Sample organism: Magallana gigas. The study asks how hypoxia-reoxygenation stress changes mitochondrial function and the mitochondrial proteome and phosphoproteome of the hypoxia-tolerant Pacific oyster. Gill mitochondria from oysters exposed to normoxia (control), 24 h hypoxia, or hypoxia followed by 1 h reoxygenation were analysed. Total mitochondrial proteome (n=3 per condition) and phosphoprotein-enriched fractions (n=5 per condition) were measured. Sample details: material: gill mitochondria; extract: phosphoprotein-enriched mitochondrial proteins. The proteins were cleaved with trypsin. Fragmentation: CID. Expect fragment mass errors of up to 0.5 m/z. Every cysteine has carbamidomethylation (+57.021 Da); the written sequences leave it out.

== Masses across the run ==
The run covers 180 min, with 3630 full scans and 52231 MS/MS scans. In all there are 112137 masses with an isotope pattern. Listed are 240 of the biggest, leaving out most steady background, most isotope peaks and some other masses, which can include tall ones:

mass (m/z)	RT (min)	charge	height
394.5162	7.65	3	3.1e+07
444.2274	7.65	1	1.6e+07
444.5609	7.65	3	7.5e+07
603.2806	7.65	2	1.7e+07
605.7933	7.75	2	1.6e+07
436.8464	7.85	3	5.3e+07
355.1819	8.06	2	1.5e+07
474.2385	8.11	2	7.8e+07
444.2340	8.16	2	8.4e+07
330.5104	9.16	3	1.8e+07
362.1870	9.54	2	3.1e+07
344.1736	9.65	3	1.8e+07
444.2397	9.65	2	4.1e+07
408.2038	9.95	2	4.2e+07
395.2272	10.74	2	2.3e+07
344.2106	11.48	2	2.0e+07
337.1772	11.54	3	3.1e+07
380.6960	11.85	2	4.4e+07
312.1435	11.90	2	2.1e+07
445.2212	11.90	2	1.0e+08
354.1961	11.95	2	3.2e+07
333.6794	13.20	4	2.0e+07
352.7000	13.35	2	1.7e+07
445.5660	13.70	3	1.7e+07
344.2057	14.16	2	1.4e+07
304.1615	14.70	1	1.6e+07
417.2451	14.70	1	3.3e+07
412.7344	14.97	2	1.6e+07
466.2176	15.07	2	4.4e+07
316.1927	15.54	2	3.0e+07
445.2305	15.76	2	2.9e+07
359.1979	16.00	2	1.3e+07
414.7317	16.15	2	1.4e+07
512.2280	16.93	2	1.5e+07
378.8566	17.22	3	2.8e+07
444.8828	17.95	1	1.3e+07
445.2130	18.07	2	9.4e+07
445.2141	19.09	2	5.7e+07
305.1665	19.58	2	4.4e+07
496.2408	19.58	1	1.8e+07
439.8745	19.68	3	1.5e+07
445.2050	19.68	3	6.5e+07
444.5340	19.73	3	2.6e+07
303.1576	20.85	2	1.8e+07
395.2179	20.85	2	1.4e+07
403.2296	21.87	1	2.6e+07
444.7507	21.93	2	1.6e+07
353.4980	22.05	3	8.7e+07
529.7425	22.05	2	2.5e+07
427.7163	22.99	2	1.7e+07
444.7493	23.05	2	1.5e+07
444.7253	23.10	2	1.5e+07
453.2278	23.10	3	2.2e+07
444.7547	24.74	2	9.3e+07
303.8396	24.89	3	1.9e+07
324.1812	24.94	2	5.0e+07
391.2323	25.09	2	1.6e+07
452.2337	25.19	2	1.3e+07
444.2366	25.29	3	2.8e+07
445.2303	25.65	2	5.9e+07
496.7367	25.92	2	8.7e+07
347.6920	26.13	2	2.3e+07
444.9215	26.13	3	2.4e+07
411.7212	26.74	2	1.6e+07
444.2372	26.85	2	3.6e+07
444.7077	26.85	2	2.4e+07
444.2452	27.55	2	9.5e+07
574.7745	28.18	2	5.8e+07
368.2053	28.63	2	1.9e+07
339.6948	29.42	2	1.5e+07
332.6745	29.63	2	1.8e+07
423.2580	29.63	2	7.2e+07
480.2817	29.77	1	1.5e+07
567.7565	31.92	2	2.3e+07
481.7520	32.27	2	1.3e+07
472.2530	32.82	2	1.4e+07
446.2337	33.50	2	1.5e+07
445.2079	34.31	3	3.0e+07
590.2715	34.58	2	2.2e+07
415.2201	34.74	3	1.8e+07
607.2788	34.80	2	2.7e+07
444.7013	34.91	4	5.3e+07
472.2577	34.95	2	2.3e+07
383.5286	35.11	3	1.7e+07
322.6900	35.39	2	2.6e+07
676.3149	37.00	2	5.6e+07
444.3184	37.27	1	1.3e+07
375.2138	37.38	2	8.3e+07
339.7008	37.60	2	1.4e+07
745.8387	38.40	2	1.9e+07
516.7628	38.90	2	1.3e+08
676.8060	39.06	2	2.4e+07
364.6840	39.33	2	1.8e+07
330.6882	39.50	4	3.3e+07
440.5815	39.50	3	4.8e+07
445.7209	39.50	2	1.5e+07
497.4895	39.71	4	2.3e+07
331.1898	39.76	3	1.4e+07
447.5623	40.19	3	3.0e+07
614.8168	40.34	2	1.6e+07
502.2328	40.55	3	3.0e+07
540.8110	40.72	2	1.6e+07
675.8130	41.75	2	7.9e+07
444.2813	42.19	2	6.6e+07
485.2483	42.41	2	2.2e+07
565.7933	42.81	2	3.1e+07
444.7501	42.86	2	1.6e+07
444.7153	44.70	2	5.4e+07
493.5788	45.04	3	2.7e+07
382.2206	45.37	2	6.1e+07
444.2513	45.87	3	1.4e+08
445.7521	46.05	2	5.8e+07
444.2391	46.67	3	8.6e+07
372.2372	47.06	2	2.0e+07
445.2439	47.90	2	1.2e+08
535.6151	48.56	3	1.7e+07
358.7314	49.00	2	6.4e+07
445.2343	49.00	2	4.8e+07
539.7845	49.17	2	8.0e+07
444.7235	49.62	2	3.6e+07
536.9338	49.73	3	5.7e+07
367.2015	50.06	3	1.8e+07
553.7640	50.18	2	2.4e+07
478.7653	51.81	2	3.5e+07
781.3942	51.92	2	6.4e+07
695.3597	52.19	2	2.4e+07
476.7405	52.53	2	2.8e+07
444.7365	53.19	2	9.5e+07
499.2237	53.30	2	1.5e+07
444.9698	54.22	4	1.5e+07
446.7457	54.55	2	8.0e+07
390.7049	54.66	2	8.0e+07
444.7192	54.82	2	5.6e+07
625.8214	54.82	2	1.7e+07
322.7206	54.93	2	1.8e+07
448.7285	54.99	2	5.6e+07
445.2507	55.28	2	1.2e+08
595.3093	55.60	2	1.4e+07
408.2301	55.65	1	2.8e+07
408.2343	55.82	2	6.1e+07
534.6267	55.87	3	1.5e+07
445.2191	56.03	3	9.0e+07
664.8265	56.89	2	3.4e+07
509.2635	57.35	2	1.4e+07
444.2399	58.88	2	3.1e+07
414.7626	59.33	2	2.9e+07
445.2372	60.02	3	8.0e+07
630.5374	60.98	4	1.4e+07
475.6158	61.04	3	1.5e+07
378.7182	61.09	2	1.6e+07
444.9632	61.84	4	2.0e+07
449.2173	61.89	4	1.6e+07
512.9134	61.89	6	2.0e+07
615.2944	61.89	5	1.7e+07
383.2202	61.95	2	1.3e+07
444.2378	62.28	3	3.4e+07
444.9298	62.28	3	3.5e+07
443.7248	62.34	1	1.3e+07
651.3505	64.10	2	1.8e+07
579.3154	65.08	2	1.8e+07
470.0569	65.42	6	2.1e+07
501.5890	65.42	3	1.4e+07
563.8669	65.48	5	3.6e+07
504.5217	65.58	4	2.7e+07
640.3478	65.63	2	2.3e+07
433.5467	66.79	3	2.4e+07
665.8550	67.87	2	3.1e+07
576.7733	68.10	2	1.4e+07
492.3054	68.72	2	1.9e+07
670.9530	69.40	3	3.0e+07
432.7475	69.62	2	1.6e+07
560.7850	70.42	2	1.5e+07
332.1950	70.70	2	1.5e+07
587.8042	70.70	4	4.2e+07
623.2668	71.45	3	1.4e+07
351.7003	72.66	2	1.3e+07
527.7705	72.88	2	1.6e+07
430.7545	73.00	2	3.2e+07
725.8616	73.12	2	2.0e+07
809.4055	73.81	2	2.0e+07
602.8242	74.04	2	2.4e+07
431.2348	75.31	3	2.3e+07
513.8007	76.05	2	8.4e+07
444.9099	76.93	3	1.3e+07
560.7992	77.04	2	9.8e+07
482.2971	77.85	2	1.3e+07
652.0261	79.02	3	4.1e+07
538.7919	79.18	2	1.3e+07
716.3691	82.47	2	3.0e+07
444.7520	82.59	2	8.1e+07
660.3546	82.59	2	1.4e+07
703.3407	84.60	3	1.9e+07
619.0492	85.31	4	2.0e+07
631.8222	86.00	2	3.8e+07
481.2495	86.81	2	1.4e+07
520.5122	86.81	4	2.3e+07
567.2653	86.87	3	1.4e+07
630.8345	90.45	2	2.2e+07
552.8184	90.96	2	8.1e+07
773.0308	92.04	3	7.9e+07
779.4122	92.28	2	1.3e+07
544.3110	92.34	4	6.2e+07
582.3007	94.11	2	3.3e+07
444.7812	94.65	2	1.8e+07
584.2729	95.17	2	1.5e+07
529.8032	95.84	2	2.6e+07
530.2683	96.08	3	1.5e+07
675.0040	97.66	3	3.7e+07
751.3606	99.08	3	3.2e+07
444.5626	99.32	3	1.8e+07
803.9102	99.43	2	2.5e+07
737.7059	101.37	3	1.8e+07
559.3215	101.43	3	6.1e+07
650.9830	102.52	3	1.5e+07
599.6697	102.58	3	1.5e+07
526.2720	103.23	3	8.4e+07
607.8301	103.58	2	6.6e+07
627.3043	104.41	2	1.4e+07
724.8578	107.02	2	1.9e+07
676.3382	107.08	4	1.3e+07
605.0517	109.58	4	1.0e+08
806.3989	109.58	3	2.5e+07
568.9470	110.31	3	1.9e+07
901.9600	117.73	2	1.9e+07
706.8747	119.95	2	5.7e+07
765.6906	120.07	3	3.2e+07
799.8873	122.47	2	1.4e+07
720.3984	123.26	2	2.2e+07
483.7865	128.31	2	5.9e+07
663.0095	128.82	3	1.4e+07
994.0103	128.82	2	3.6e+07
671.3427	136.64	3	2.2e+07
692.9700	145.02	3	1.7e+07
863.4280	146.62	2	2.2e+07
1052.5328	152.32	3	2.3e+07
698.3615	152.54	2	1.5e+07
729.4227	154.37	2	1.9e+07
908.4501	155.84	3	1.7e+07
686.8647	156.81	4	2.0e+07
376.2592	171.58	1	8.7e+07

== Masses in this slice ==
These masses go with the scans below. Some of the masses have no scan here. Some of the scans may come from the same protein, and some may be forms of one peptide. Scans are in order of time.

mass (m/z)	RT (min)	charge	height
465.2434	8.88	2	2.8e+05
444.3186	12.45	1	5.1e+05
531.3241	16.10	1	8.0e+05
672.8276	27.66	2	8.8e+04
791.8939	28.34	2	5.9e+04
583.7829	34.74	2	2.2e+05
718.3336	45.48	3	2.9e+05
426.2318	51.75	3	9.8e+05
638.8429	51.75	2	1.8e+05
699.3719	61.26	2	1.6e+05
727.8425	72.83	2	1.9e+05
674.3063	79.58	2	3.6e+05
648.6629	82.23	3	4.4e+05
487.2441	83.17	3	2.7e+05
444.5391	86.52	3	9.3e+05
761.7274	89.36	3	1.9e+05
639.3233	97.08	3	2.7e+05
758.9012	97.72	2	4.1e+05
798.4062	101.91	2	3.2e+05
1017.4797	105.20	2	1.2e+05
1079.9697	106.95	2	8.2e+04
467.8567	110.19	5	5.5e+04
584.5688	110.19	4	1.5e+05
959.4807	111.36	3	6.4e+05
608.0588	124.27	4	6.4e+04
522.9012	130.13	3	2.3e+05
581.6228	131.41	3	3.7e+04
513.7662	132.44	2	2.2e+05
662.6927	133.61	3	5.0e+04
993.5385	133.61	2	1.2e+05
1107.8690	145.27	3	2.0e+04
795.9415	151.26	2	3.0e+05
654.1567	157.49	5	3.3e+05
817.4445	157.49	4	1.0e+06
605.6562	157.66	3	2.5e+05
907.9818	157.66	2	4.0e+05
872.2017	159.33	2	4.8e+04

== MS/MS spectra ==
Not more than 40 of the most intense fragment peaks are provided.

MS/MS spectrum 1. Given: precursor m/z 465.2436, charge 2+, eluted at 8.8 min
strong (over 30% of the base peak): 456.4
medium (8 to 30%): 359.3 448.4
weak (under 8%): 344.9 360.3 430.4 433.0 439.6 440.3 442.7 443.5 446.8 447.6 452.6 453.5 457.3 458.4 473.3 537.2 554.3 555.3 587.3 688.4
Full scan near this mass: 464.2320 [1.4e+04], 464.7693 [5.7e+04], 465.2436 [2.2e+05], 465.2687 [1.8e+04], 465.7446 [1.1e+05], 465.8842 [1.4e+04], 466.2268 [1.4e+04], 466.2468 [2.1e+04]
Assigned peaks:
* 344.9 = y6(2+)
* 359.3 = y3
* 360.3 = y3 isotope
* 456.4 = parent-H2O(2+)
* 473.3 = y4
* 554.3 = b5-NH3
* 555.3 = b5-NH3 isotope
* 688.4 = y6
Possible identities: {"QLTNNPSR": 0.99}

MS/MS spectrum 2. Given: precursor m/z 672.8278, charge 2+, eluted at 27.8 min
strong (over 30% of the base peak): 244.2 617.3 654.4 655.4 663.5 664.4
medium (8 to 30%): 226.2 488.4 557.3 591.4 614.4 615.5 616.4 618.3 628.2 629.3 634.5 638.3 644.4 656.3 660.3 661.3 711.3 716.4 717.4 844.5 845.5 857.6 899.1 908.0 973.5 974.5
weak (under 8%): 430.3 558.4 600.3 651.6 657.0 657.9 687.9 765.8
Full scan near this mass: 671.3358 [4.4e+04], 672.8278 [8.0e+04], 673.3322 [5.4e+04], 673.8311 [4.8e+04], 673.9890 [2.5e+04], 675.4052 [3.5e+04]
Assigned peaks:
* 488.4 = y4
* 600.3 = y5-NH3
* 617.3 = y5
* 618.3 = y5 isotope
* 629.3 = b6
* 663.5 = parent-H2O(2+)
* 711.3 = b7-NH3
* 716.4 = y6
* 717.4 = y6 isotope
* 844.5 = y7
* 845.5 = y7 isotope
* 857.6 = b8
* 973.5 = y8
* 974.5 = y8 isotope
Possible identities: {"TGNVEQVEQANR": 0.90}

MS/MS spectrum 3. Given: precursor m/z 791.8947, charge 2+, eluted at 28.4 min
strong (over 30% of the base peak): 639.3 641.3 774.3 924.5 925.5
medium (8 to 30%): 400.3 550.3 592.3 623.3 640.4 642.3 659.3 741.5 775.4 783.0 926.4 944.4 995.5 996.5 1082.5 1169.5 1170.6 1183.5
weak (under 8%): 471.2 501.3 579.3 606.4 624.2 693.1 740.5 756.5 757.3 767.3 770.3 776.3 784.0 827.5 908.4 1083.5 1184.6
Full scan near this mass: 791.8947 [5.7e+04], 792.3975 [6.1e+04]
Assigned peaks:
* 400.3 = y3
* 471.2 = y4
* 501.3 = b5
* 639.3 = y6
* 640.4 = y6 isotope
* 641.3 = b7-H2O
* 659.3 = b7
* 693.1 = y14(2+)
* 740.5 = y7
* 741.5 = y15(2+)
* 756.5 = b8
* 783.0 = parent-H2O(2+)
* 827.5 = y8
* 924.5 = y9
* 925.5 = y9 isotope
* 944.4 = b10
* 995.5 = y10
* 996.5 = y10 isotope
* 1082.5 = y11
* 1083.5 = y11 isotope
* 1169.5 = y12
* 1170.6 = y12 isotope
* 1183.5 = b13
* 1184.6 = b13 isotope
Possible identities: {"TPSQSSAPSTPAAPQR": 0.99}

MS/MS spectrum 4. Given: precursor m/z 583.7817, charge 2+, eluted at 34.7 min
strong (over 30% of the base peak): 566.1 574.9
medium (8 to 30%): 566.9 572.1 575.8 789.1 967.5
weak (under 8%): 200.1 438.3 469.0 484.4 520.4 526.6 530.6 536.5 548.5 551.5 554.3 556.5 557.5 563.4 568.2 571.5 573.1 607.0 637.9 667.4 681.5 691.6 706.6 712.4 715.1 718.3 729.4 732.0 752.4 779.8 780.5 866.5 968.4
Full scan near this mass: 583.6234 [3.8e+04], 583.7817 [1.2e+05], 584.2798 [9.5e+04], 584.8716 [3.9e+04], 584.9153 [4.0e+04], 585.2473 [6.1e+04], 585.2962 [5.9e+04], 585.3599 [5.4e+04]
Assigned peaks:
* 200.1 = b2
* 438.3 = y3
* 484.4 = y7(2+)
* 566.1 = y4
* 566.9 = y4 isotope
* 574.9 = parent-H2O(2+)
* 712.4 = b6-NH3
* 729.4 = b6
* 752.4 = y5
* 866.5 = y6
* 967.5 = y7
* 968.4 = y7 isotope
Possible identities: {"AQTNWQYQK": 0.99}

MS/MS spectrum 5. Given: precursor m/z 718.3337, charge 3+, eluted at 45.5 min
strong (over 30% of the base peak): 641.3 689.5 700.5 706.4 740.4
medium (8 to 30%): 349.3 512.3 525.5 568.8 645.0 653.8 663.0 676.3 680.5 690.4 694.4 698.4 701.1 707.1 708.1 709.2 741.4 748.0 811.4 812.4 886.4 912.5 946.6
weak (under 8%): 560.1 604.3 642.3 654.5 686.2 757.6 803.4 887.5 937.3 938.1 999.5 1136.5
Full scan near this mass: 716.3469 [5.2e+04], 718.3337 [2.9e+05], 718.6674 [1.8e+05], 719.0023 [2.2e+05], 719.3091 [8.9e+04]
Assigned peaks:
* 349.3 = y3
* 512.3 = y4
* 525.5 = b9-H2O(2+)
* 568.8 = b10-H2O(2+)
* 641.3 = y5
* 642.3 = y5 isotope
* 663.0 = b12-H2O(2+)
* 680.5 = y12-H2O(2+)
* 689.5 = y12(2+)
* 698.4 = b13-H2O(2+)
* 740.4 = y6
* 741.4 = y6 isotope
* 748.0 = b14-H2O(2+)
* 811.4 = y7
* 812.4 = b15-H2O(2+)
* 886.4 = b8-H2O
* 912.5 = y8
* 946.6 = b17(2+)
* 999.5 = y9
* 1136.5 = b10-H2O
Possible identities: {"EPVQNHAQYSSTAVEYSSR": 0.99}

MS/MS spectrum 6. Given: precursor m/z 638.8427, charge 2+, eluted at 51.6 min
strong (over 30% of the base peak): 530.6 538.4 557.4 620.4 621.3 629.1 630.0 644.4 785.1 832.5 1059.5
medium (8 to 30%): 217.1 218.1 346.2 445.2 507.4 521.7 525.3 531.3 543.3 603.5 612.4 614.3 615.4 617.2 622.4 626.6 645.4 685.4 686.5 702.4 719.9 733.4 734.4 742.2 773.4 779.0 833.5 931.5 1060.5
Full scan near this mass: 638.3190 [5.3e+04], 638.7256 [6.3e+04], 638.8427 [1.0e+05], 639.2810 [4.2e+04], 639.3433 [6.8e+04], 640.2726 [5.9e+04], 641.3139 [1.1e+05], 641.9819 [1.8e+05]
Assigned peaks:
* 217.1 = b2
* 218.1 = y2
* 346.2 = b3
* 445.2 = b4
* 530.6 = y9(2+) or b9(2+)
* 557.4 = y5
* 630.0 = parent-H2O(2+)
* 685.4 = y6
* 686.5 = y6 isotope
* 702.4 = b6-H2O
* 832.5 = y7
* 833.5 = y7 isotope
* 931.5 = y8
* 1059.5 = b9
Possible identities: {"SEEVFKPIEAK": 0.99}

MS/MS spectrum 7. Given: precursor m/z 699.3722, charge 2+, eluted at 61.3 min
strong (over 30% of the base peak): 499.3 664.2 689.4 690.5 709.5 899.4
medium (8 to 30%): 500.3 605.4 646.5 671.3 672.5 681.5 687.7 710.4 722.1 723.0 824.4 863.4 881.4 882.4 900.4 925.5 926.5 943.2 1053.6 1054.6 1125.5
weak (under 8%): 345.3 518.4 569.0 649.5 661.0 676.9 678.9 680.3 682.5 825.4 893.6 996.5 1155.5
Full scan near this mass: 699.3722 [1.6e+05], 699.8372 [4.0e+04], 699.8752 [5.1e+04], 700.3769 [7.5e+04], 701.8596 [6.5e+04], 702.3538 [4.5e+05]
Assigned peaks:
* 345.3 = b4
* 499.3 = y4
* 500.3 = y4 isotope
* 518.4 = y9-H2O(2+)
* 605.4 = y11(2+)
* 671.3 = b7-H2O
* 689.4 = b7
* 690.5 = parent-H2O(2+)
* 709.5 = y6
* 710.4 = y6 isotope
* 824.4 = y7
* 825.4 = y7 isotope
* 881.4 = b9-H2O
* 899.4 = b9
* 900.4 = b9 isotope
* 925.5 = y8
* 926.5 = y8 isotope
* 996.5 = b10
* 1053.6 = y9
* 1054.6 = y9 isotope
Possible identities: {"STGVQTDPIPLNR": 0.99}

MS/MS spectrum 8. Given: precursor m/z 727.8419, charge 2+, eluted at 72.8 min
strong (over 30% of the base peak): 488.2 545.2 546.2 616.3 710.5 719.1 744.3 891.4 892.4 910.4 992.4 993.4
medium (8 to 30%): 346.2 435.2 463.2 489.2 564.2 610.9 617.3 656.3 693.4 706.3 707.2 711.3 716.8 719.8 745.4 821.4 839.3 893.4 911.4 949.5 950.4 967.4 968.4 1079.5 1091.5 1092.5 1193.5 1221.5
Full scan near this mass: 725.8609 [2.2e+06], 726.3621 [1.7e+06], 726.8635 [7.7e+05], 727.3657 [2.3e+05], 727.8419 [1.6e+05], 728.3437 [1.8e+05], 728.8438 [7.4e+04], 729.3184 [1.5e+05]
Assigned peaks:
* 346.2 = b3-H2O
* 435.2 = a4
* 463.2 = b4
* 488.2 = y4
* 489.2 = y4 isotope
* 545.2 = y5
* 546.2 = y5 isotope
* 564.2 = b5
* 610.9 = y11(2+)
* 616.3 = y6
* 617.3 = y6 isotope
* 711.3 = b6
* 719.1 = parent-H2O(2+)
* 744.3 = y7
* 745.4 = y7 isotope
* 821.4 = b7-H2O
* 839.3 = b7
* 891.4 = y8
* 910.4 = b8
* 911.4 = b8 isotope
* 949.5 = b9-H2O
* 967.4 = b9
* 968.4 = b9 isotope
* 992.4 = y9
* 993.4 = y9 isotope
* 1091.5 = y10
* 1092.5 = y10 isotope
* 1193.5 = b11
Possible identities: {"FSEVTFQAGPEDK": 0.99}

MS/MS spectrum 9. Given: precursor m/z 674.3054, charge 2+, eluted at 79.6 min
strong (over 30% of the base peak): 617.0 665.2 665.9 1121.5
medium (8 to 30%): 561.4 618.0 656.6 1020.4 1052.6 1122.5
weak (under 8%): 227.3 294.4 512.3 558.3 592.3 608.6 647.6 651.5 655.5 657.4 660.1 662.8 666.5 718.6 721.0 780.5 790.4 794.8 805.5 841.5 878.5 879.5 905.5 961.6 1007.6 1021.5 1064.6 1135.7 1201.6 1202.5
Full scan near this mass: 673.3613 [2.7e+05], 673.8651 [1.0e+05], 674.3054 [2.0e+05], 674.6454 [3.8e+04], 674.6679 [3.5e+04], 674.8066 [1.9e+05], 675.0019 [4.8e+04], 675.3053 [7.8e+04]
Assigned peaks:
* 227.3 = b2
* 512.3 = y4
* 558.3 = b5
* 561.4 = y9(2+)
* 665.2 = parent-H2O(2+)
* 790.4 = y6
* 905.5 = y7
* 1020.4 = y8
* 1021.5 = y8 isotope
* 1121.5 = y9
* 1122.5 = y9 isotope
* 1201.6 = b10
* 1202.5 = b10 isotope
Possible identities: {"ILTDDDYDHLQ": 0.99}

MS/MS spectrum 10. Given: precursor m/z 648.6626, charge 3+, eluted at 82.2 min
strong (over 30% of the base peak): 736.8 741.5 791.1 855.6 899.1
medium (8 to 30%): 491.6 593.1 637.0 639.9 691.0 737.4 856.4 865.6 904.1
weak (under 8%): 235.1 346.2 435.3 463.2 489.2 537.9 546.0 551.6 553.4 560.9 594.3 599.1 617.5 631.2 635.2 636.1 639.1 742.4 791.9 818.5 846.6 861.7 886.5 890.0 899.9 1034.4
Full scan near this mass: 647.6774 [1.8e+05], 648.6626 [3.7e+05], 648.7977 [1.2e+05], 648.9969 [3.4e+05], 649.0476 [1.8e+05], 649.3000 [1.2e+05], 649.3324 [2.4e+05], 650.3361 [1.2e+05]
Relative to scan 8, this peptide measures about 489.30 Da heavier. Recurring here: that scan's b4. Moved by the same mass, divided by the ion's charge: that scan's y5 to 1034.4 (y9 here), y11(2+) to 855.6 (y15(2+) here).
Assigned peaks:
* 235.1 = b2
* 346.2 = b3-H2O
* 463.2 = b4
* 489.2 = y8(2+)
* 553.4 = y10(2+)
* 617.5 = y11(2+)
* 691.0 = y12(2+)
* 741.5 = y13(2+)
* 791.1 = y14(2+)
* 855.6 = y15(2+)
* 899.1 = y16(2+)
* 1034.4 = y9
Possible identities: {"FSEVTFQAGPEDKYVVK": 0.99}

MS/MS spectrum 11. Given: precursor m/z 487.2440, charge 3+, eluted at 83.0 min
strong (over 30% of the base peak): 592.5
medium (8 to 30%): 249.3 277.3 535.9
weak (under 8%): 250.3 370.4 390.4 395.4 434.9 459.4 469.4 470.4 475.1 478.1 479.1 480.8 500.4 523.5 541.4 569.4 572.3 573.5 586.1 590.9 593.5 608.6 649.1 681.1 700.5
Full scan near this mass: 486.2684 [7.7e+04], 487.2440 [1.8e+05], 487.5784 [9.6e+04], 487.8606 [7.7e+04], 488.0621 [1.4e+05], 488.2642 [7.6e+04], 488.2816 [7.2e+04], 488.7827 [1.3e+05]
Assigned peaks:
* 249.3 = a2
* 277.3 = b2
* 500.4 = y8(2+)
* 535.9 = y9(2+)
* 592.5 = b5 or y10(2+)
* 649.1 = y11(2+)
Possible identities: {"YIIAMVNDHMPR": 0.90}

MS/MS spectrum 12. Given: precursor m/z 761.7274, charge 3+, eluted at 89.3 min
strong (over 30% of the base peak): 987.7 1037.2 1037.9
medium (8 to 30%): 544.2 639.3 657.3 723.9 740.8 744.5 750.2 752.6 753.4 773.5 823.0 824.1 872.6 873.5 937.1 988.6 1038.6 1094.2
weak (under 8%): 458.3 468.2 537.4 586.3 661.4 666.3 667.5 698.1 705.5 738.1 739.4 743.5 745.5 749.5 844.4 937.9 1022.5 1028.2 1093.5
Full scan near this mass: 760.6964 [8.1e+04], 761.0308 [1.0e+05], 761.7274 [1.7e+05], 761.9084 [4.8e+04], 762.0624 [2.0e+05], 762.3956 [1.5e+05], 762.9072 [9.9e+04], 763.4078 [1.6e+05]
Assigned peaks:
* 458.3 = y4
* 537.4 = y9(2+)
* 586.3 = y5
* 639.3 = b6
* 657.3 = y11-H2O(2+)
* 666.3 = y11(2+)
* 723.9 = y12(2+)
* 773.5 = y13(2+)
* 823.0 = y14(2+)
* 844.4 = y7
* 872.6 = y15(2+)
* 937.1 = y16(2+)
* 987.7 = y17(2+)
* 1028.2 = y18-H2O(2+)
* 1037.2 = y18(2+)
* 1093.5 = y19(2+)
Possible identities: {"PLVTEVVVDEETKEEQPVSR": 0.99}

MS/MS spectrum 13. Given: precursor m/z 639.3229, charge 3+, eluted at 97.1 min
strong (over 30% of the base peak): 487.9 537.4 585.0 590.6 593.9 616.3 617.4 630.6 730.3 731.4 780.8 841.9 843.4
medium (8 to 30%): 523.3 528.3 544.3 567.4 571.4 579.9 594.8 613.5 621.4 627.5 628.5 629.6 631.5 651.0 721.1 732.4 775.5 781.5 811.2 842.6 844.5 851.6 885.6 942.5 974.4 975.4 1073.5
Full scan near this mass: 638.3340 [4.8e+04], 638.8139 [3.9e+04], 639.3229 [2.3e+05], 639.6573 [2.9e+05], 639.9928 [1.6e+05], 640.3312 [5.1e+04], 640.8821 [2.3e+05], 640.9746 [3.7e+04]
Assigned peaks:
* 487.9 = b9(2+)
* 528.3 = b10-H2O(2+)
* 537.4 = b10(2+)
* 593.9 = b11(2+)
* 616.3 = y6
* 617.4 = y6 isotope
* 651.0 = b12(2+)
* 730.3 = y7
* 731.4 = y7 isotope
* 811.2 = b8
* 841.9 = b16(2+)
* 843.4 = y8
* 844.5 = y8 isotope
* 885.6 = b17(2+)
* 942.5 = y9
* 974.4 = b9
* 975.4 = b9 isotope
* 1073.5 = b10
Possible identities: {"VGHGTLDMYVLNPVADSK": 0.90}

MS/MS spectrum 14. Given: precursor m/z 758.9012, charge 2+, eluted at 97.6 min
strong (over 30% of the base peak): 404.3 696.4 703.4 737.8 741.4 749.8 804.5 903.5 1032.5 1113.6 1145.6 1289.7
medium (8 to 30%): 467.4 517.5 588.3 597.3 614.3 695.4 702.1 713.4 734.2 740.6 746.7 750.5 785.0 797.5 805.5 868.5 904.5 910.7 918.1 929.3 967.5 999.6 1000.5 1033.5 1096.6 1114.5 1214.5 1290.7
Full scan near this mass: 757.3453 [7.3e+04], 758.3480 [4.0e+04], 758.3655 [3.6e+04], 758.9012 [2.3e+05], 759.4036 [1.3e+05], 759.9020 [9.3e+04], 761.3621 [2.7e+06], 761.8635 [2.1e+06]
Assigned peaks:
* 404.3 = y4
* 467.4 = b5-H2O
* 588.3 = y6
* 597.3 = b6-NH3
* 614.3 = b6
* 695.4 = b7-H2O
* 702.1 = y14(2+)
* 703.4 = y7
* 713.4 = b7
* 749.8 = parent-H2O(2+)
* 797.5 = b8-NH3
* 804.5 = y8
* 805.5 = y8 isotope
* 903.5 = y9
* 904.5 = y9 isotope
* 929.3 = b9
* 1000.5 = b10
* 1032.5 = y10
* 1033.5 = y10 isotope
* 1096.6 = b11-NH3
* 1113.6 = b11
* 1114.5 = b11 isotope
* 1145.6 = y11
* 1289.7 = y13
* 1290.7 = y13 isotope
Possible identities: {"NLGSLEVTDAITAGR": 0.99}

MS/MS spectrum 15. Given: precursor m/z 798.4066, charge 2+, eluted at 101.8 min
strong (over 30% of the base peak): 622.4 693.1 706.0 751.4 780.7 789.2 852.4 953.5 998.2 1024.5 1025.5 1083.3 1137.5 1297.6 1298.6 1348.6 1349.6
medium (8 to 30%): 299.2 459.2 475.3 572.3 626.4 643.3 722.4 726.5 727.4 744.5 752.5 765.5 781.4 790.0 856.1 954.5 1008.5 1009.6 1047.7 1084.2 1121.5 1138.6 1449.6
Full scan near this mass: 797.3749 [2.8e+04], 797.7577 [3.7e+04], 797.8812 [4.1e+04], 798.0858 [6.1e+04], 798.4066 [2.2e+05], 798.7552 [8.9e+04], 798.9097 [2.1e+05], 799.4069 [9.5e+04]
Assigned peaks:
* 299.2 = b3
* 459.2 = b4
* 475.3 = y4
* 572.3 = b5
* 622.4 = y5
* 626.4 = b6-NH3
* 643.3 = b6
* 706.0 = y12(2+)
* 726.5 = b7-H2O
* 727.4 = b7-NH3
* 744.5 = b7
* 751.4 = y6
* 752.5 = y6 isotope
* 789.2 = parent-H2O(2+)
* 852.4 = y7
* 953.5 = y8
* 954.5 = y8 isotope
* 1024.5 = y9
* 1025.5 = y9 isotope
* 1121.5 = b10
* 1137.5 = y10
* 1138.6 = y10 isotope
* 1297.6 = y11
* 1298.6 = y11 isotope
* 1348.6 = b12
* 1349.6 = b12 isotope
* 1449.6 = b13
Possible identities: {"NAICLATTEFNITK": 0.99}

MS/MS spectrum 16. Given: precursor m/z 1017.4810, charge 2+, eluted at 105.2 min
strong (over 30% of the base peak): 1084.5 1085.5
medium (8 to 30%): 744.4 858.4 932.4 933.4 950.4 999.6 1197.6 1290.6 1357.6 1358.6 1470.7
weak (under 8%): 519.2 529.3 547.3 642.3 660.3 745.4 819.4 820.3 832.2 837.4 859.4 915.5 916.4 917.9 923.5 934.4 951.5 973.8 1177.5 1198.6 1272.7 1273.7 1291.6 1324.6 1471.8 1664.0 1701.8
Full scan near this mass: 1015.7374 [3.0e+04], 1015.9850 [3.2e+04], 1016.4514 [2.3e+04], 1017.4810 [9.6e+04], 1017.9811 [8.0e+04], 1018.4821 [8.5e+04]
Assigned peaks:
* 519.2 = y4
* 547.3 = b6-NH3
* 660.3 = b7-NH3
* 744.4 = y6
* 745.4 = y6 isotope
* 819.4 = b8-H2O
* 820.3 = b8-NH3
* 837.4 = b8
* 858.4 = y7
* 859.4 = y7 isotope
* 917.9 = y15(2+)
* 932.4 = b9-H2O
* 933.4 = b9-NH3
* 934.4 = b9-NH3 isotope
* 950.4 = b9
* 951.5 = b9 isotope
* 1084.5 = y9
* 1085.5 = y9 isotope
* 1197.6 = y10
* 1198.6 = y10 isotope
* 1290.6 = b12
* 1291.6 = b12 isotope
* 1357.6 = y11
* 1358.6 = y11 isotope
* 1470.7 = y12
* 1471.8 = y12 isotope
* 1701.8 = b15
Possible identities: {"GAASNYLCLPENPQWGTR": 0.99}

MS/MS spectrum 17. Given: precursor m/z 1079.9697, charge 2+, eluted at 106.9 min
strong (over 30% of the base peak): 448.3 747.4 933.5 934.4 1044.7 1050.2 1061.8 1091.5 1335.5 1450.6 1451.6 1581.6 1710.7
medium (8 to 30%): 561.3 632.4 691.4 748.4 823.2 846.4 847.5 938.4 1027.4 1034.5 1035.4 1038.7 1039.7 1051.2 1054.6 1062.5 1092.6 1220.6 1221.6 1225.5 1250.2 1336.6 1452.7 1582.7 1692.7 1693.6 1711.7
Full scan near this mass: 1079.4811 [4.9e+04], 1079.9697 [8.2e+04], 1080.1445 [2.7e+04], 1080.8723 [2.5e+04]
Assigned peaks:
* 448.3 = y4
* 561.3 = y5
* 632.4 = y6
* 691.4 = b6-NH3
* 747.4 = y7
* 748.4 = y7 isotope
* 823.2 = b7
* 846.4 = y8
* 847.5 = y8 isotope
* 933.5 = y9
* 934.4 = y9 isotope
* 938.4 = b8
* 1034.5 = y10
* 1035.4 = y10 isotope
* 1091.5 = y11
* 1092.6 = y11 isotope
* 1220.6 = y12
* 1221.6 = y12 isotope
* 1225.5 = b11
* 1335.5 = y13
* 1336.6 = y13 isotope
* 1450.6 = y14
* 1451.6 = y14 isotope
* 1581.6 = y15
* 1582.7 = y15 isotope
* 1692.7 = b16-H2O
* 1710.7 = b16
* 1711.7 = b16 isotope
Possible identities: {"FSDNLMDDEGTSVDAISADR as its M+1 isotope": 0.99}

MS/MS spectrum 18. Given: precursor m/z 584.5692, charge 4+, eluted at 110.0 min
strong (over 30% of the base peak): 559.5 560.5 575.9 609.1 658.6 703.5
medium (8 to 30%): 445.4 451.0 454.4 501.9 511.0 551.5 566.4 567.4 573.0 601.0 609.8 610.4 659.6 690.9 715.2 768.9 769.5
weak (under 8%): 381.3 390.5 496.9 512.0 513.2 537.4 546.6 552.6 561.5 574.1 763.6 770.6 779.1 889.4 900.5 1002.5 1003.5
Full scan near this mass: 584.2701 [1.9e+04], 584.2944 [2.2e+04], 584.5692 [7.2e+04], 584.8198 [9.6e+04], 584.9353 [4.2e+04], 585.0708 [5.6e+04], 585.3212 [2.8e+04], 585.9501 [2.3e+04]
Assigned peaks:
* 454.4 = b7(2+)
* 511.0 = b8(2+) or y9(2+)
* 559.5 = y10(2+)
* 609.1 = y11(2+)
* 658.6 = y12(2+) or b11(2+)
* 715.2 = y13(2+)
* 763.6 = b13(2+)
* 889.4 = b7-H2O
Possible identities: {"EHLHFDQLVVPPLVLQHDAK": 0.90}

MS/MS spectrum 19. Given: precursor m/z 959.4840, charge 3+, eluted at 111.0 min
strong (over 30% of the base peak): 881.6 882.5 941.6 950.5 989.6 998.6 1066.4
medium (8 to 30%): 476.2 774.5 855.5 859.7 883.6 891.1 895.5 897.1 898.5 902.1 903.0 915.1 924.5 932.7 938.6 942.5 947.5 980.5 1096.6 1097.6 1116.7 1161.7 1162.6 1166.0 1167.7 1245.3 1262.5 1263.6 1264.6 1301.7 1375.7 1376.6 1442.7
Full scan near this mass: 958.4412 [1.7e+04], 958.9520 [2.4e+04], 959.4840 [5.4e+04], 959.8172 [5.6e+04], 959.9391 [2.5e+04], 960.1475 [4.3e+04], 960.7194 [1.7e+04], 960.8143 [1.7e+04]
Assigned peaks:
* 855.5 = b16(2+)
* 881.6 = y8
* 882.5 = y8 isotope
* 891.1 = b17(2+)
* 989.6 = b20-H2O(2+)
* 998.6 = b20(2+)
* 1096.6 = y11
* 1097.6 = y11 isotope
* 1116.7 = y22-H2O(2+)
* 1167.7 = y12
* 1263.6 = b12-H2O
* 1264.6 = b12-H2O isotope
Possible identities: {"IMGDLPESDHGETLDVAGSAPPIISQVK": 0.60}

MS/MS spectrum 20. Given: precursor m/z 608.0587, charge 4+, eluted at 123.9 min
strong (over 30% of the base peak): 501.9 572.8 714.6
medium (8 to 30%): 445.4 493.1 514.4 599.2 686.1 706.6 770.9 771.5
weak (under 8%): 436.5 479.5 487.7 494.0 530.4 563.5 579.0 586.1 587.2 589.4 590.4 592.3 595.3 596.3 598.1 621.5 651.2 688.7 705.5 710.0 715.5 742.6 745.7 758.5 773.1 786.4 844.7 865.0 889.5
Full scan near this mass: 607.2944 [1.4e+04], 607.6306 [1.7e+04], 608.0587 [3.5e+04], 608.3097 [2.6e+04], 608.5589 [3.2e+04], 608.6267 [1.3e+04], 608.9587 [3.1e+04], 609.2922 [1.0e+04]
Assigned peaks:
* 445.4 = b8(2+)
* 501.9 = b9(2+)
* 514.4 = y13(3+) or y4-NH3
* 530.4 = b10(2+)
* 686.1 = y11(2+)
* 714.6 = y12(2+)
* 770.9 = y13(2+)
* 889.5 = b8
Possible identities: {"SRPTGENFLGEATVYFEDIKR": 0.90}

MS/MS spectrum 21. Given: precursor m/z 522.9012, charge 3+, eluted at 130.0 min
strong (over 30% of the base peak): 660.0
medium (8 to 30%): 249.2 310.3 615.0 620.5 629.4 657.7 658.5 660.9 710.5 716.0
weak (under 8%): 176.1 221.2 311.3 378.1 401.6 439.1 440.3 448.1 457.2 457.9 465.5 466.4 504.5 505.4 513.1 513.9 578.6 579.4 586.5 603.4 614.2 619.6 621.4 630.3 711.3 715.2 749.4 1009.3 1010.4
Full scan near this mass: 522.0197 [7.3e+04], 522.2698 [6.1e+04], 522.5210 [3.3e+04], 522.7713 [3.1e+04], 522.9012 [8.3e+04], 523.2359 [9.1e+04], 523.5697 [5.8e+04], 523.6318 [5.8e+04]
Assigned peaks:
* 221.2 = a2
* 249.2 = b2
* 310.3 = y2 or y5(2+)
* 457.2 = y7(2+)
* 586.5 = y9(2+)
* 620.5 = b10-H2O(2+)
* 629.4 = b10(2+)
* 660.0 = y10(2+)
* 710.5 = y11(2+)
Possible identities: {"FTFEEFFGHDYK": 0.99}

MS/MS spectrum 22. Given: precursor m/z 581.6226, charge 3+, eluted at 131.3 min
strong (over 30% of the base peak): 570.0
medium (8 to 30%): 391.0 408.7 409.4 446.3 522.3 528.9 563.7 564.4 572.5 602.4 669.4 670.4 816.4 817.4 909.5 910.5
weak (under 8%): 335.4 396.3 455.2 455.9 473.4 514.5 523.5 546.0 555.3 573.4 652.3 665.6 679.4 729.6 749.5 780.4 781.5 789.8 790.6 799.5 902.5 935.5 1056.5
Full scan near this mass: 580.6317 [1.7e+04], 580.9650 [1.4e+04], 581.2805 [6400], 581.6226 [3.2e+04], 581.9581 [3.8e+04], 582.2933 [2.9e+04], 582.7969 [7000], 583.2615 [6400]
Assigned peaks:
* 335.4 = y5(2+)
* 396.3 = b4-H2O
* 473.4 = y7(2+)
* 522.3 = y4
* 528.9 = b9-H2O(2+)
* 602.4 = b10-H2O(2+)
* 652.3 = y5-NH3
* 665.6 = y10(2+)
* 669.4 = y5
* 670.4 = y5 isotope
* 679.4 = b6-H2O
* 729.6 = y11(2+)
* 780.4 = b7-H2O
* 816.4 = y6
* 817.4 = y6 isotope
* 909.5 = b8-H2O
* 910.5 = b8-H2O isotope
* 1056.5 = b9-H2O
Possible identities: {"EGVKPWTEFFNFNK": 0.99}

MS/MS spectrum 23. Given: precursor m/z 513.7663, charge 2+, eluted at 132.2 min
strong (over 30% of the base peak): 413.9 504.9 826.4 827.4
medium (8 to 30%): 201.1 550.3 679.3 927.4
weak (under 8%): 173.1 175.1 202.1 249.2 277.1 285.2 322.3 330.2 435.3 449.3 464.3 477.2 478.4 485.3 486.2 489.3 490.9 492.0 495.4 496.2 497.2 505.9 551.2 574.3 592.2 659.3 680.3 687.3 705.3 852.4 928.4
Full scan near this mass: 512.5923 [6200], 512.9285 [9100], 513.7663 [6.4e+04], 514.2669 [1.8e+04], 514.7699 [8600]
Assigned peaks:
* 173.1 = a2
* 175.1 = y1
* 201.1 = b2
* 322.3 = y2
* 330.2 = b3-H2O
* 413.9 = y6(2+)
* 435.3 = y3
* 464.3 = y7(2+)
* 477.2 = b4
* 478.4 = b4 isotope
* 504.9 = parent-H2O(2+)
* 550.3 = y4
* 551.2 = y4 isotope
* 592.2 = b5
* 679.3 = y5
* 680.3 = y5 isotope
* 687.3 = b6-H2O
* 705.3 = b6
* 826.4 = y6
* 827.4 = y6 isotope
* 852.4 = b7
* 927.4 = y7
* 928.4 = y7 isotope
Possible identities: {"VTFEDLFR": 0.99}

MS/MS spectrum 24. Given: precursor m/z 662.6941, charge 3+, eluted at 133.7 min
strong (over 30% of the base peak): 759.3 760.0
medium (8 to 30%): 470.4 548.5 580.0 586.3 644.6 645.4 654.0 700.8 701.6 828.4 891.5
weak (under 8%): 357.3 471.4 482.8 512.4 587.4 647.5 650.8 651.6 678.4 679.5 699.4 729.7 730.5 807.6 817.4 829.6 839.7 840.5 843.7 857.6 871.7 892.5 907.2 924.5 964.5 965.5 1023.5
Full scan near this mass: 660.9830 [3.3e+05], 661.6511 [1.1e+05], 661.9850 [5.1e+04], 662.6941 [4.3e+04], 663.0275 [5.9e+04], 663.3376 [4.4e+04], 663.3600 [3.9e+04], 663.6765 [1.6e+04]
Assigned peaks:
* 548.5 = y11(2+) or y16(3+)
* 580.0 = b11(2+)
* 586.3 = y6
* 587.4 = y6 isotope
* 644.6 = b12(2+) or y13-H2O(2+)
* 699.4 = y7
* 700.8 = b13(2+)
* 828.4 = y8
* 829.6 = y8 isotope
* 843.7 = b16(2+)
* 891.5 = b8
* 892.5 = b8 isotope
Possible identities: {"DLDSHLPLPGIEIGDIGPK": 0.90}

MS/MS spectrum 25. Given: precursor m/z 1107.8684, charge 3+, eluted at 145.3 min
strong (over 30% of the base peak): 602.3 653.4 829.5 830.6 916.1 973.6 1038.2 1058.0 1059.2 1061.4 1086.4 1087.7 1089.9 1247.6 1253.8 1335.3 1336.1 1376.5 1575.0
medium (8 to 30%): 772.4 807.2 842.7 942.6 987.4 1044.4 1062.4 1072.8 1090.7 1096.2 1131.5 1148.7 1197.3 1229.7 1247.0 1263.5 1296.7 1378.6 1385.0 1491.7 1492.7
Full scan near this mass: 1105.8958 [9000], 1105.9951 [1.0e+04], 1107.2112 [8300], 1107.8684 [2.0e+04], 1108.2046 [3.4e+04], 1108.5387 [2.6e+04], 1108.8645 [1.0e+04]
Assigned peaks:
* 602.3 = y5
* 653.4 = b6
* 772.4 = y7
* 829.5 = y8
* 830.6 = y8 isotope
* 916.1 = y17(2+)
* 942.6 = y9
* 973.6 = y18(2+)
* 1038.2 = y19(2+)
* 1061.4 = b9
* 1062.4 = b9 isotope
* 1087.7 = y20(2+)
* 1131.5 = b10-NH3 or y21(2+)
* 1247.0 = b22(2+)
* 1247.6 = b11
* 1253.8 = y23(2+)
* 1335.3 = y24(2+)
* 1376.5 = b12
* 1385.0 = y25(2+)
* 1491.7 = b13
* 1492.7 = b13 isotope
Possible identities: {"EVDPLVYNMSVEDPGEISYNQIGGLGEQIR": 0.90}

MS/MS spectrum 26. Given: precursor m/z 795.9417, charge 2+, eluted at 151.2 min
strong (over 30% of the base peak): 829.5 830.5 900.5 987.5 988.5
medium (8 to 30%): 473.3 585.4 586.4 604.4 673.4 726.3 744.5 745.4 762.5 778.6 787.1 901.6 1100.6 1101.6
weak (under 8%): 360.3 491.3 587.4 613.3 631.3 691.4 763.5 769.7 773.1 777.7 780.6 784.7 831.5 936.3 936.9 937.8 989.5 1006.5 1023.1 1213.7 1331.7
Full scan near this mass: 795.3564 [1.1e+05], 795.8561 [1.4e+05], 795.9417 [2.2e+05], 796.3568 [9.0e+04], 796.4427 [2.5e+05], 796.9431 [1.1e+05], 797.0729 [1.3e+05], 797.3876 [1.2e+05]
Assigned peaks:
* 360.3 = b3-H2O
* 473.3 = b4-H2O
* 491.3 = b4
* 585.4 = y5
* 586.4 = b5-H2O
* 604.4 = b5
* 673.4 = b6-H2O
* 691.4 = b6
* 744.5 = b7-H2O
* 745.4 = b7-H2O isotope
* 762.5 = b7
* 763.5 = b7 isotope
* 787.1 = parent-H2O(2+)
* 829.5 = y7
* 830.5 = y7 isotope
* 900.5 = y8
* 901.6 = y8 isotope
* 987.5 = y9
* 988.5 = y9 isotope
* 1006.5 = b9
* 1100.6 = y10
* 1101.6 = y10 isotope
* 1213.7 = y11
* 1331.7 = b12
Possible identities: {"EFTILSAPFPLDLK": 0.99}

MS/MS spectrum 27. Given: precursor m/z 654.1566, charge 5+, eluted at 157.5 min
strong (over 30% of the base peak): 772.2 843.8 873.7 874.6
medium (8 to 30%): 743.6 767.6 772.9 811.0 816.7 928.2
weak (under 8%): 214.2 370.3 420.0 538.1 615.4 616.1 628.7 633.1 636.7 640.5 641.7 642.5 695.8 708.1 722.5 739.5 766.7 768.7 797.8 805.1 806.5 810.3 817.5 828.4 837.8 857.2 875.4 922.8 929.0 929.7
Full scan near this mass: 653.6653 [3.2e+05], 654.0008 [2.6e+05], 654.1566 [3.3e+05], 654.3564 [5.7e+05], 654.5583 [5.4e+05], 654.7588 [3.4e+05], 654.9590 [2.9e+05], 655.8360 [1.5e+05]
Assigned peaks:
* 640.5 = b6
* 708.1 = y13(2+)
* 722.5 = b7-NH3
* 739.5 = b7
* 743.6 = y14(2+)
* 772.2 = y23(3+) or y15(2+)
* 828.4 = y16(2+)
* 843.8 = y25(3+)
* 857.2 = y17(2+)
Possible identities: {"LIADNLVVDGATLQMGIGAIPDAVLSQLGHHK": 0.90}

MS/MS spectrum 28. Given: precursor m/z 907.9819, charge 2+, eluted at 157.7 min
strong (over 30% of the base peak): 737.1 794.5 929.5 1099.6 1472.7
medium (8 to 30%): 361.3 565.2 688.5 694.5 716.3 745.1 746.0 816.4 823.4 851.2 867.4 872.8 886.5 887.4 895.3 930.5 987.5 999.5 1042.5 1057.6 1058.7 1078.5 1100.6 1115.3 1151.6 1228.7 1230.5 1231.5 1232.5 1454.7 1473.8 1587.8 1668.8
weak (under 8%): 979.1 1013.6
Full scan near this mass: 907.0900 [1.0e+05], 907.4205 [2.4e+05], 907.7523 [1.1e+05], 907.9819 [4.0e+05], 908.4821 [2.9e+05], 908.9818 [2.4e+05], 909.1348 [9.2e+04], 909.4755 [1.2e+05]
Assigned peaks:
* 361.3 = y3
* 688.5 = y6 or y12(2+)
* 716.3 = b6
* 737.1 = y13(2+)
* 794.5 = y14(2+)
* 816.4 = y7
* 851.2 = y15(2+)
* 886.5 = b8
* 887.4 = b8 isotope
* 929.5 = y8
* 930.5 = y8 isotope
* 999.5 = b9
* 1042.5 = y9
* 1099.6 = y10
* 1100.6 = y10 isotope
* 1228.7 = y11
* 1454.7 = b13
* 1472.7 = y13
* 1473.8 = y13 isotope
* 1587.8 = y14
* 1668.8 = b15
Possible identities: {"NLDPFEGIIQDIVDVK": 0.99}

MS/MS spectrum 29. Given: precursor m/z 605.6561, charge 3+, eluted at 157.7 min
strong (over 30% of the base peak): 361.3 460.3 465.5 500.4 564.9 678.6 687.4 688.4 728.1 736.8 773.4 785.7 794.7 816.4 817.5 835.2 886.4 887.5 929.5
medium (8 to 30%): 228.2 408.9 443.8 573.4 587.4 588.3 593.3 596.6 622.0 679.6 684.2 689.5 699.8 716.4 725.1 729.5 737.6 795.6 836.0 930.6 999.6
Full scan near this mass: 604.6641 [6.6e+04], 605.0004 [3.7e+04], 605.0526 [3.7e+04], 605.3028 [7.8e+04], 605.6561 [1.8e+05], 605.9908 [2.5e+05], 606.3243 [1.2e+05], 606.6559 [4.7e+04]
Same neutral mass as scan 28, in a different charge state and at about the same time. Recurring here: that scan's b6, b8, b9, y3, y7, y8, y13(2+) and y14(2+).
Assigned peaks:
* 228.2 = b2
* 361.3 = y3
* 408.9 = y7(2+)
* 443.8 = b8(2+)
* 460.3 = y4
* 465.5 = y8(2+)
* 500.4 = b9(2+)
* 573.4 = y5
* 587.4 = b5
* 622.0 = b11(2+)
* 678.6 = b12(2+)
* 688.4 = y6
* 689.5 = y6 isotope
* 716.4 = b6
* 728.1 = b13(2+)
* 736.8 = y13(2+)
* 773.4 = b7
* 785.7 = b14(2+)
* 794.7 = y14(2+)
* 816.4 = y7
* 817.5 = y7 isotope
* 835.2 = b15(2+)
* 886.4 = b8
* 887.5 = b8 isotope
* 929.5 = y8
* 930.6 = y8 isotope
* 999.6 = b9
Possible identities: {"NLDPFEGIIQDIVDVK": 0.99}

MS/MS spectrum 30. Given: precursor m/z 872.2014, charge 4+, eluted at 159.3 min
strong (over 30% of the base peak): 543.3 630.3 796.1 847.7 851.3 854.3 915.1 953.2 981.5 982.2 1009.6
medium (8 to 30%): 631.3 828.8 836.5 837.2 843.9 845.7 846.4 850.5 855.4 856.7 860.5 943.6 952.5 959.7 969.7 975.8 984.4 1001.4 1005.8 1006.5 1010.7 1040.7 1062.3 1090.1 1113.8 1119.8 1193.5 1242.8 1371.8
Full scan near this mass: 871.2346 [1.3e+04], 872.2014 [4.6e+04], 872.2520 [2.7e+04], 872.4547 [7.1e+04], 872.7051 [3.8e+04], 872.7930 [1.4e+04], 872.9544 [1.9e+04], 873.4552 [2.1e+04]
Assigned peaks:
* 543.3 = y5
* 630.3 = y6
* 631.3 = y6 isotope
* 796.1 = b21(3+)
* 828.8 = b22(3+)
* 915.1 = b24(3+)
* 981.5 = b26(3+)
* 984.4 = y9-NH3
* 1001.4 = y9
* 1005.8 = b18(2+)
* 1062.3 = b19(2+)
* 1113.8 = b30(3+)
* 1119.8 = b20(2+)
* 1193.5 = b21(2+)
* 1242.8 = b22(2+)
* 1371.8 = b24(2+)
Possible identities: {"VTLLHYLVGEAEKENQDALNFVEELSPDLAK as its M+1 isotope": 0.80, "VTLLHYLVGEAEKENQDALN[Deamidated]FVEELSPDLAK": 0.05}

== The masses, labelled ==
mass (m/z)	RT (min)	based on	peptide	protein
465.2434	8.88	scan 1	QLTNNPSR	CSN12-like protein (K1R9I0)
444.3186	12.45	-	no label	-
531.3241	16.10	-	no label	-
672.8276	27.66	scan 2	TGNVEQVEQANR	1-phosphatidylinositol-4,5-bisphosphate phosphodiesterase beta-4 (K1PTG0)
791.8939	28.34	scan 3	TPSQSSAPSTPAAPQR	Paxillin (K1QUU3)
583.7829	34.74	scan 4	AQTNWQYQK	CSN12-like protein (K1R9I0)
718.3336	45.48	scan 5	EPVQNHAQYSSTAVEYSSR	Paxillin (K1QUU3)
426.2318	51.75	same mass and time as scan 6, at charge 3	SEEVFKPIEAK	C2 domain-containing protein (A0A8W8L2T0)
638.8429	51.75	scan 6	SEEVFKPIEAK	C2 domain-containing protein (A0A8W8L2T0)
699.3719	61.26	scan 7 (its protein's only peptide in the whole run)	STGVQTDPIPLNR	Inverted formin-2 (A0A8W8N004) (rests on one peptide)
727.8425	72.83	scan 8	FSEVTFQAGPEDK	C2 domain-containing protein (A0A8W8L2T0)
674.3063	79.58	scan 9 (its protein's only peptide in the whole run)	ILTDDDYDHLQ	C-type lectin domain-containing protein (A0A8W8MWS0) (rests on one peptide)
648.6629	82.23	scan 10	FSEVTFQAGPEDKYVVK	C2 domain-containing protein (A0A8W8L2T0)
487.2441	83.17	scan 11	YIIAMVNDHMPR	4-hydroxybutyrate coenzyme A transferase (K1RBG5)
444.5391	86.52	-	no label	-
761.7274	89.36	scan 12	PLVTEVVVDEETKEEQPVSR	28S ribosomal protein S28, mitochondrial (A0A8W8NEB6)
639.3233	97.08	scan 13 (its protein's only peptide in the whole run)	VGHGTLDMYVLNPVADSK	Microtubule-associated protein futsch (K1PNL0) (rests on one peptide)
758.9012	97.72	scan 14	NLGSLEVTDAITAGR	Dipeptidyl peptidase 4 (A0A8W8KRD3)
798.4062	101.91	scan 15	NAICLATTEFNITK	C2 domain-containing protein (A0A8W8L2T0)
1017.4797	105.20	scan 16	GAASNYLCLPENPQWGTR	Short-chain collagen C4 (A0A8W8JL07)
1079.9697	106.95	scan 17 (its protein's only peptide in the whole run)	FSDNLMDDEGTSVDAISADR as its M+1 isotope	Microtubule-associated protein futsch (K1PNL0) (rests on one peptide)
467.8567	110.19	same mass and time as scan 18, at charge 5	EHLHFDQLVVPPLVLQHDAK	Rho GTPase-activating protein 1 (A0A8W8J414)
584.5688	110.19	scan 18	EHLHFDQLVVPPLVLQHDAK	Rho GTPase-activating protein 1 (A0A8W8J414)
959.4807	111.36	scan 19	IMGDLPESDHGETLDVAGSAPPIISQVK (uncertain)	CSN12-like protein (K1R9I0), if the peptide is right
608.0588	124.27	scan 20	SRPTGENFLGEATVYFEDIKR	C2 domain-containing protein (A0A8W8L2T0)
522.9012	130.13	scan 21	FTFEEFFGHDYK	Dipeptidyl peptidase 4 (A0A8W8KRD3)
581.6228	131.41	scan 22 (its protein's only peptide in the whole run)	EGVKPWTEFFNFNK	Prenylated Rab acceptor protein 1 (A0A8W8LHD5) (rests on one peptide)
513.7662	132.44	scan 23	VTFEDLFR	28S ribosomal protein S28, mitochondrial (A0A8W8NEB6)
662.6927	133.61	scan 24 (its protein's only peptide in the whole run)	DLDSHLPLPGIEIGDIGPK	Acyl-coenzyme A oxidase (K1R7K2) (rests on one peptide)
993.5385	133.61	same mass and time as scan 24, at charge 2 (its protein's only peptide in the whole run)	DLDSHLPLPGIEIGDIGPK	Acyl-coenzyme A oxidase (K1R7K2) (rests on one peptide)
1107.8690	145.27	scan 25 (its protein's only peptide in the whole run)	EVDPLVYNMSVEDPGEISYNQIGGLGEQIR	AAA+ ATPase domain-containing protein (A0A8W8IDQ0) (rests on one peptide)
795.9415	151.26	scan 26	EFTILSAPFPLDLK	Uncharacterized protein (A0A8W8MYR2)
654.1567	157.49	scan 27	LIADNLVVDGATLQMGIGAIPDAVLSQLGHHK	4-hydroxybutyrate coenzyme A transferase (K1RBG5)
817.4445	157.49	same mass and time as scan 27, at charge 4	LIADNLVVDGATLQMGIGAIPDAVLSQLGHHK	4-hydroxybutyrate coenzyme A transferase (K1RBG5)
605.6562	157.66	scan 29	NLDPFEGIIQDIVDVK	Uncharacterized protein (A0A8W8MYR2)
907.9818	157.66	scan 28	NLDPFEGIIQDIVDVK	Uncharacterized protein (A0A8W8MYR2)
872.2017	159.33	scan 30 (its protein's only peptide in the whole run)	VTLLHYLVGEAEKENQDALNFVEELSPDLAK as its M+1 isotope (uncertain)	Inverted formin-2 (A0A8W8N004) (rests on one peptide)

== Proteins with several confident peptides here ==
- Scans 1 and 4: 2 peptides of CSN12-like protein (CGI_10015713, K1R9I0, Magallana gigas). These scans cover residues 297-304 and 1127-1135 of its 1982 residues. Scan 19 may belong here too.
- Scans 3 and 5: 2 peptides of Paxillin (CGI_10022346, K1QUU3, Magallana gigas). These scans cover residues 47-65 and 274-289 of its 549 residues.
- Scans 6, 8, 10, 15 and 20: 5 peptides of C2 domain-containing protein (A0A8W8L2T0, Magallana gigas). These scans cover residues 150-166, 255-268, 296-306 and 405-425 of its 763 residues.
- Scans 7 and 30: 2 peptides of Inverted formin-2 (A0A8W8N004, Magallana gigas). These scans cover residues 639-651 and 1123-1153 of its 1458 residues.
- Scans 11 and 27: 2 peptides of 4-hydroxybutyrate coenzyme A transferase (CGI_10021542, K1RBG5, Magallana gigas). These scans cover residues 182-193 and 233-264 of its 469 residues.
- Scans 12 and 23: 2 peptides of 28S ribosomal protein S28, mitochondrial (A0A8W8NEB6, Magallana gigas). These scans cover residues 66-73 and 115-134 of its 194 residues.
- Scans 13 and 17: 2 peptides of Microtubule-associated protein futsch (CGI_10019640, K1PNL0, Magallana gigas). These scans cover residues 388-405 and 796-815 of its 1326 residues.
- Scans 14 and 21: 2 peptides of Dipeptidyl peptidase 4 (A0A8W8KRD3, Magallana gigas). These scans cover residues 62-73 and 625-639 of its 813 residues.
- Scans 26, 28 and 29: 2 peptides of Uncharacterized protein (A0A8W8MYR2, Magallana gigas). These scans cover residues 174-187 and 205-220 of its 251 residues.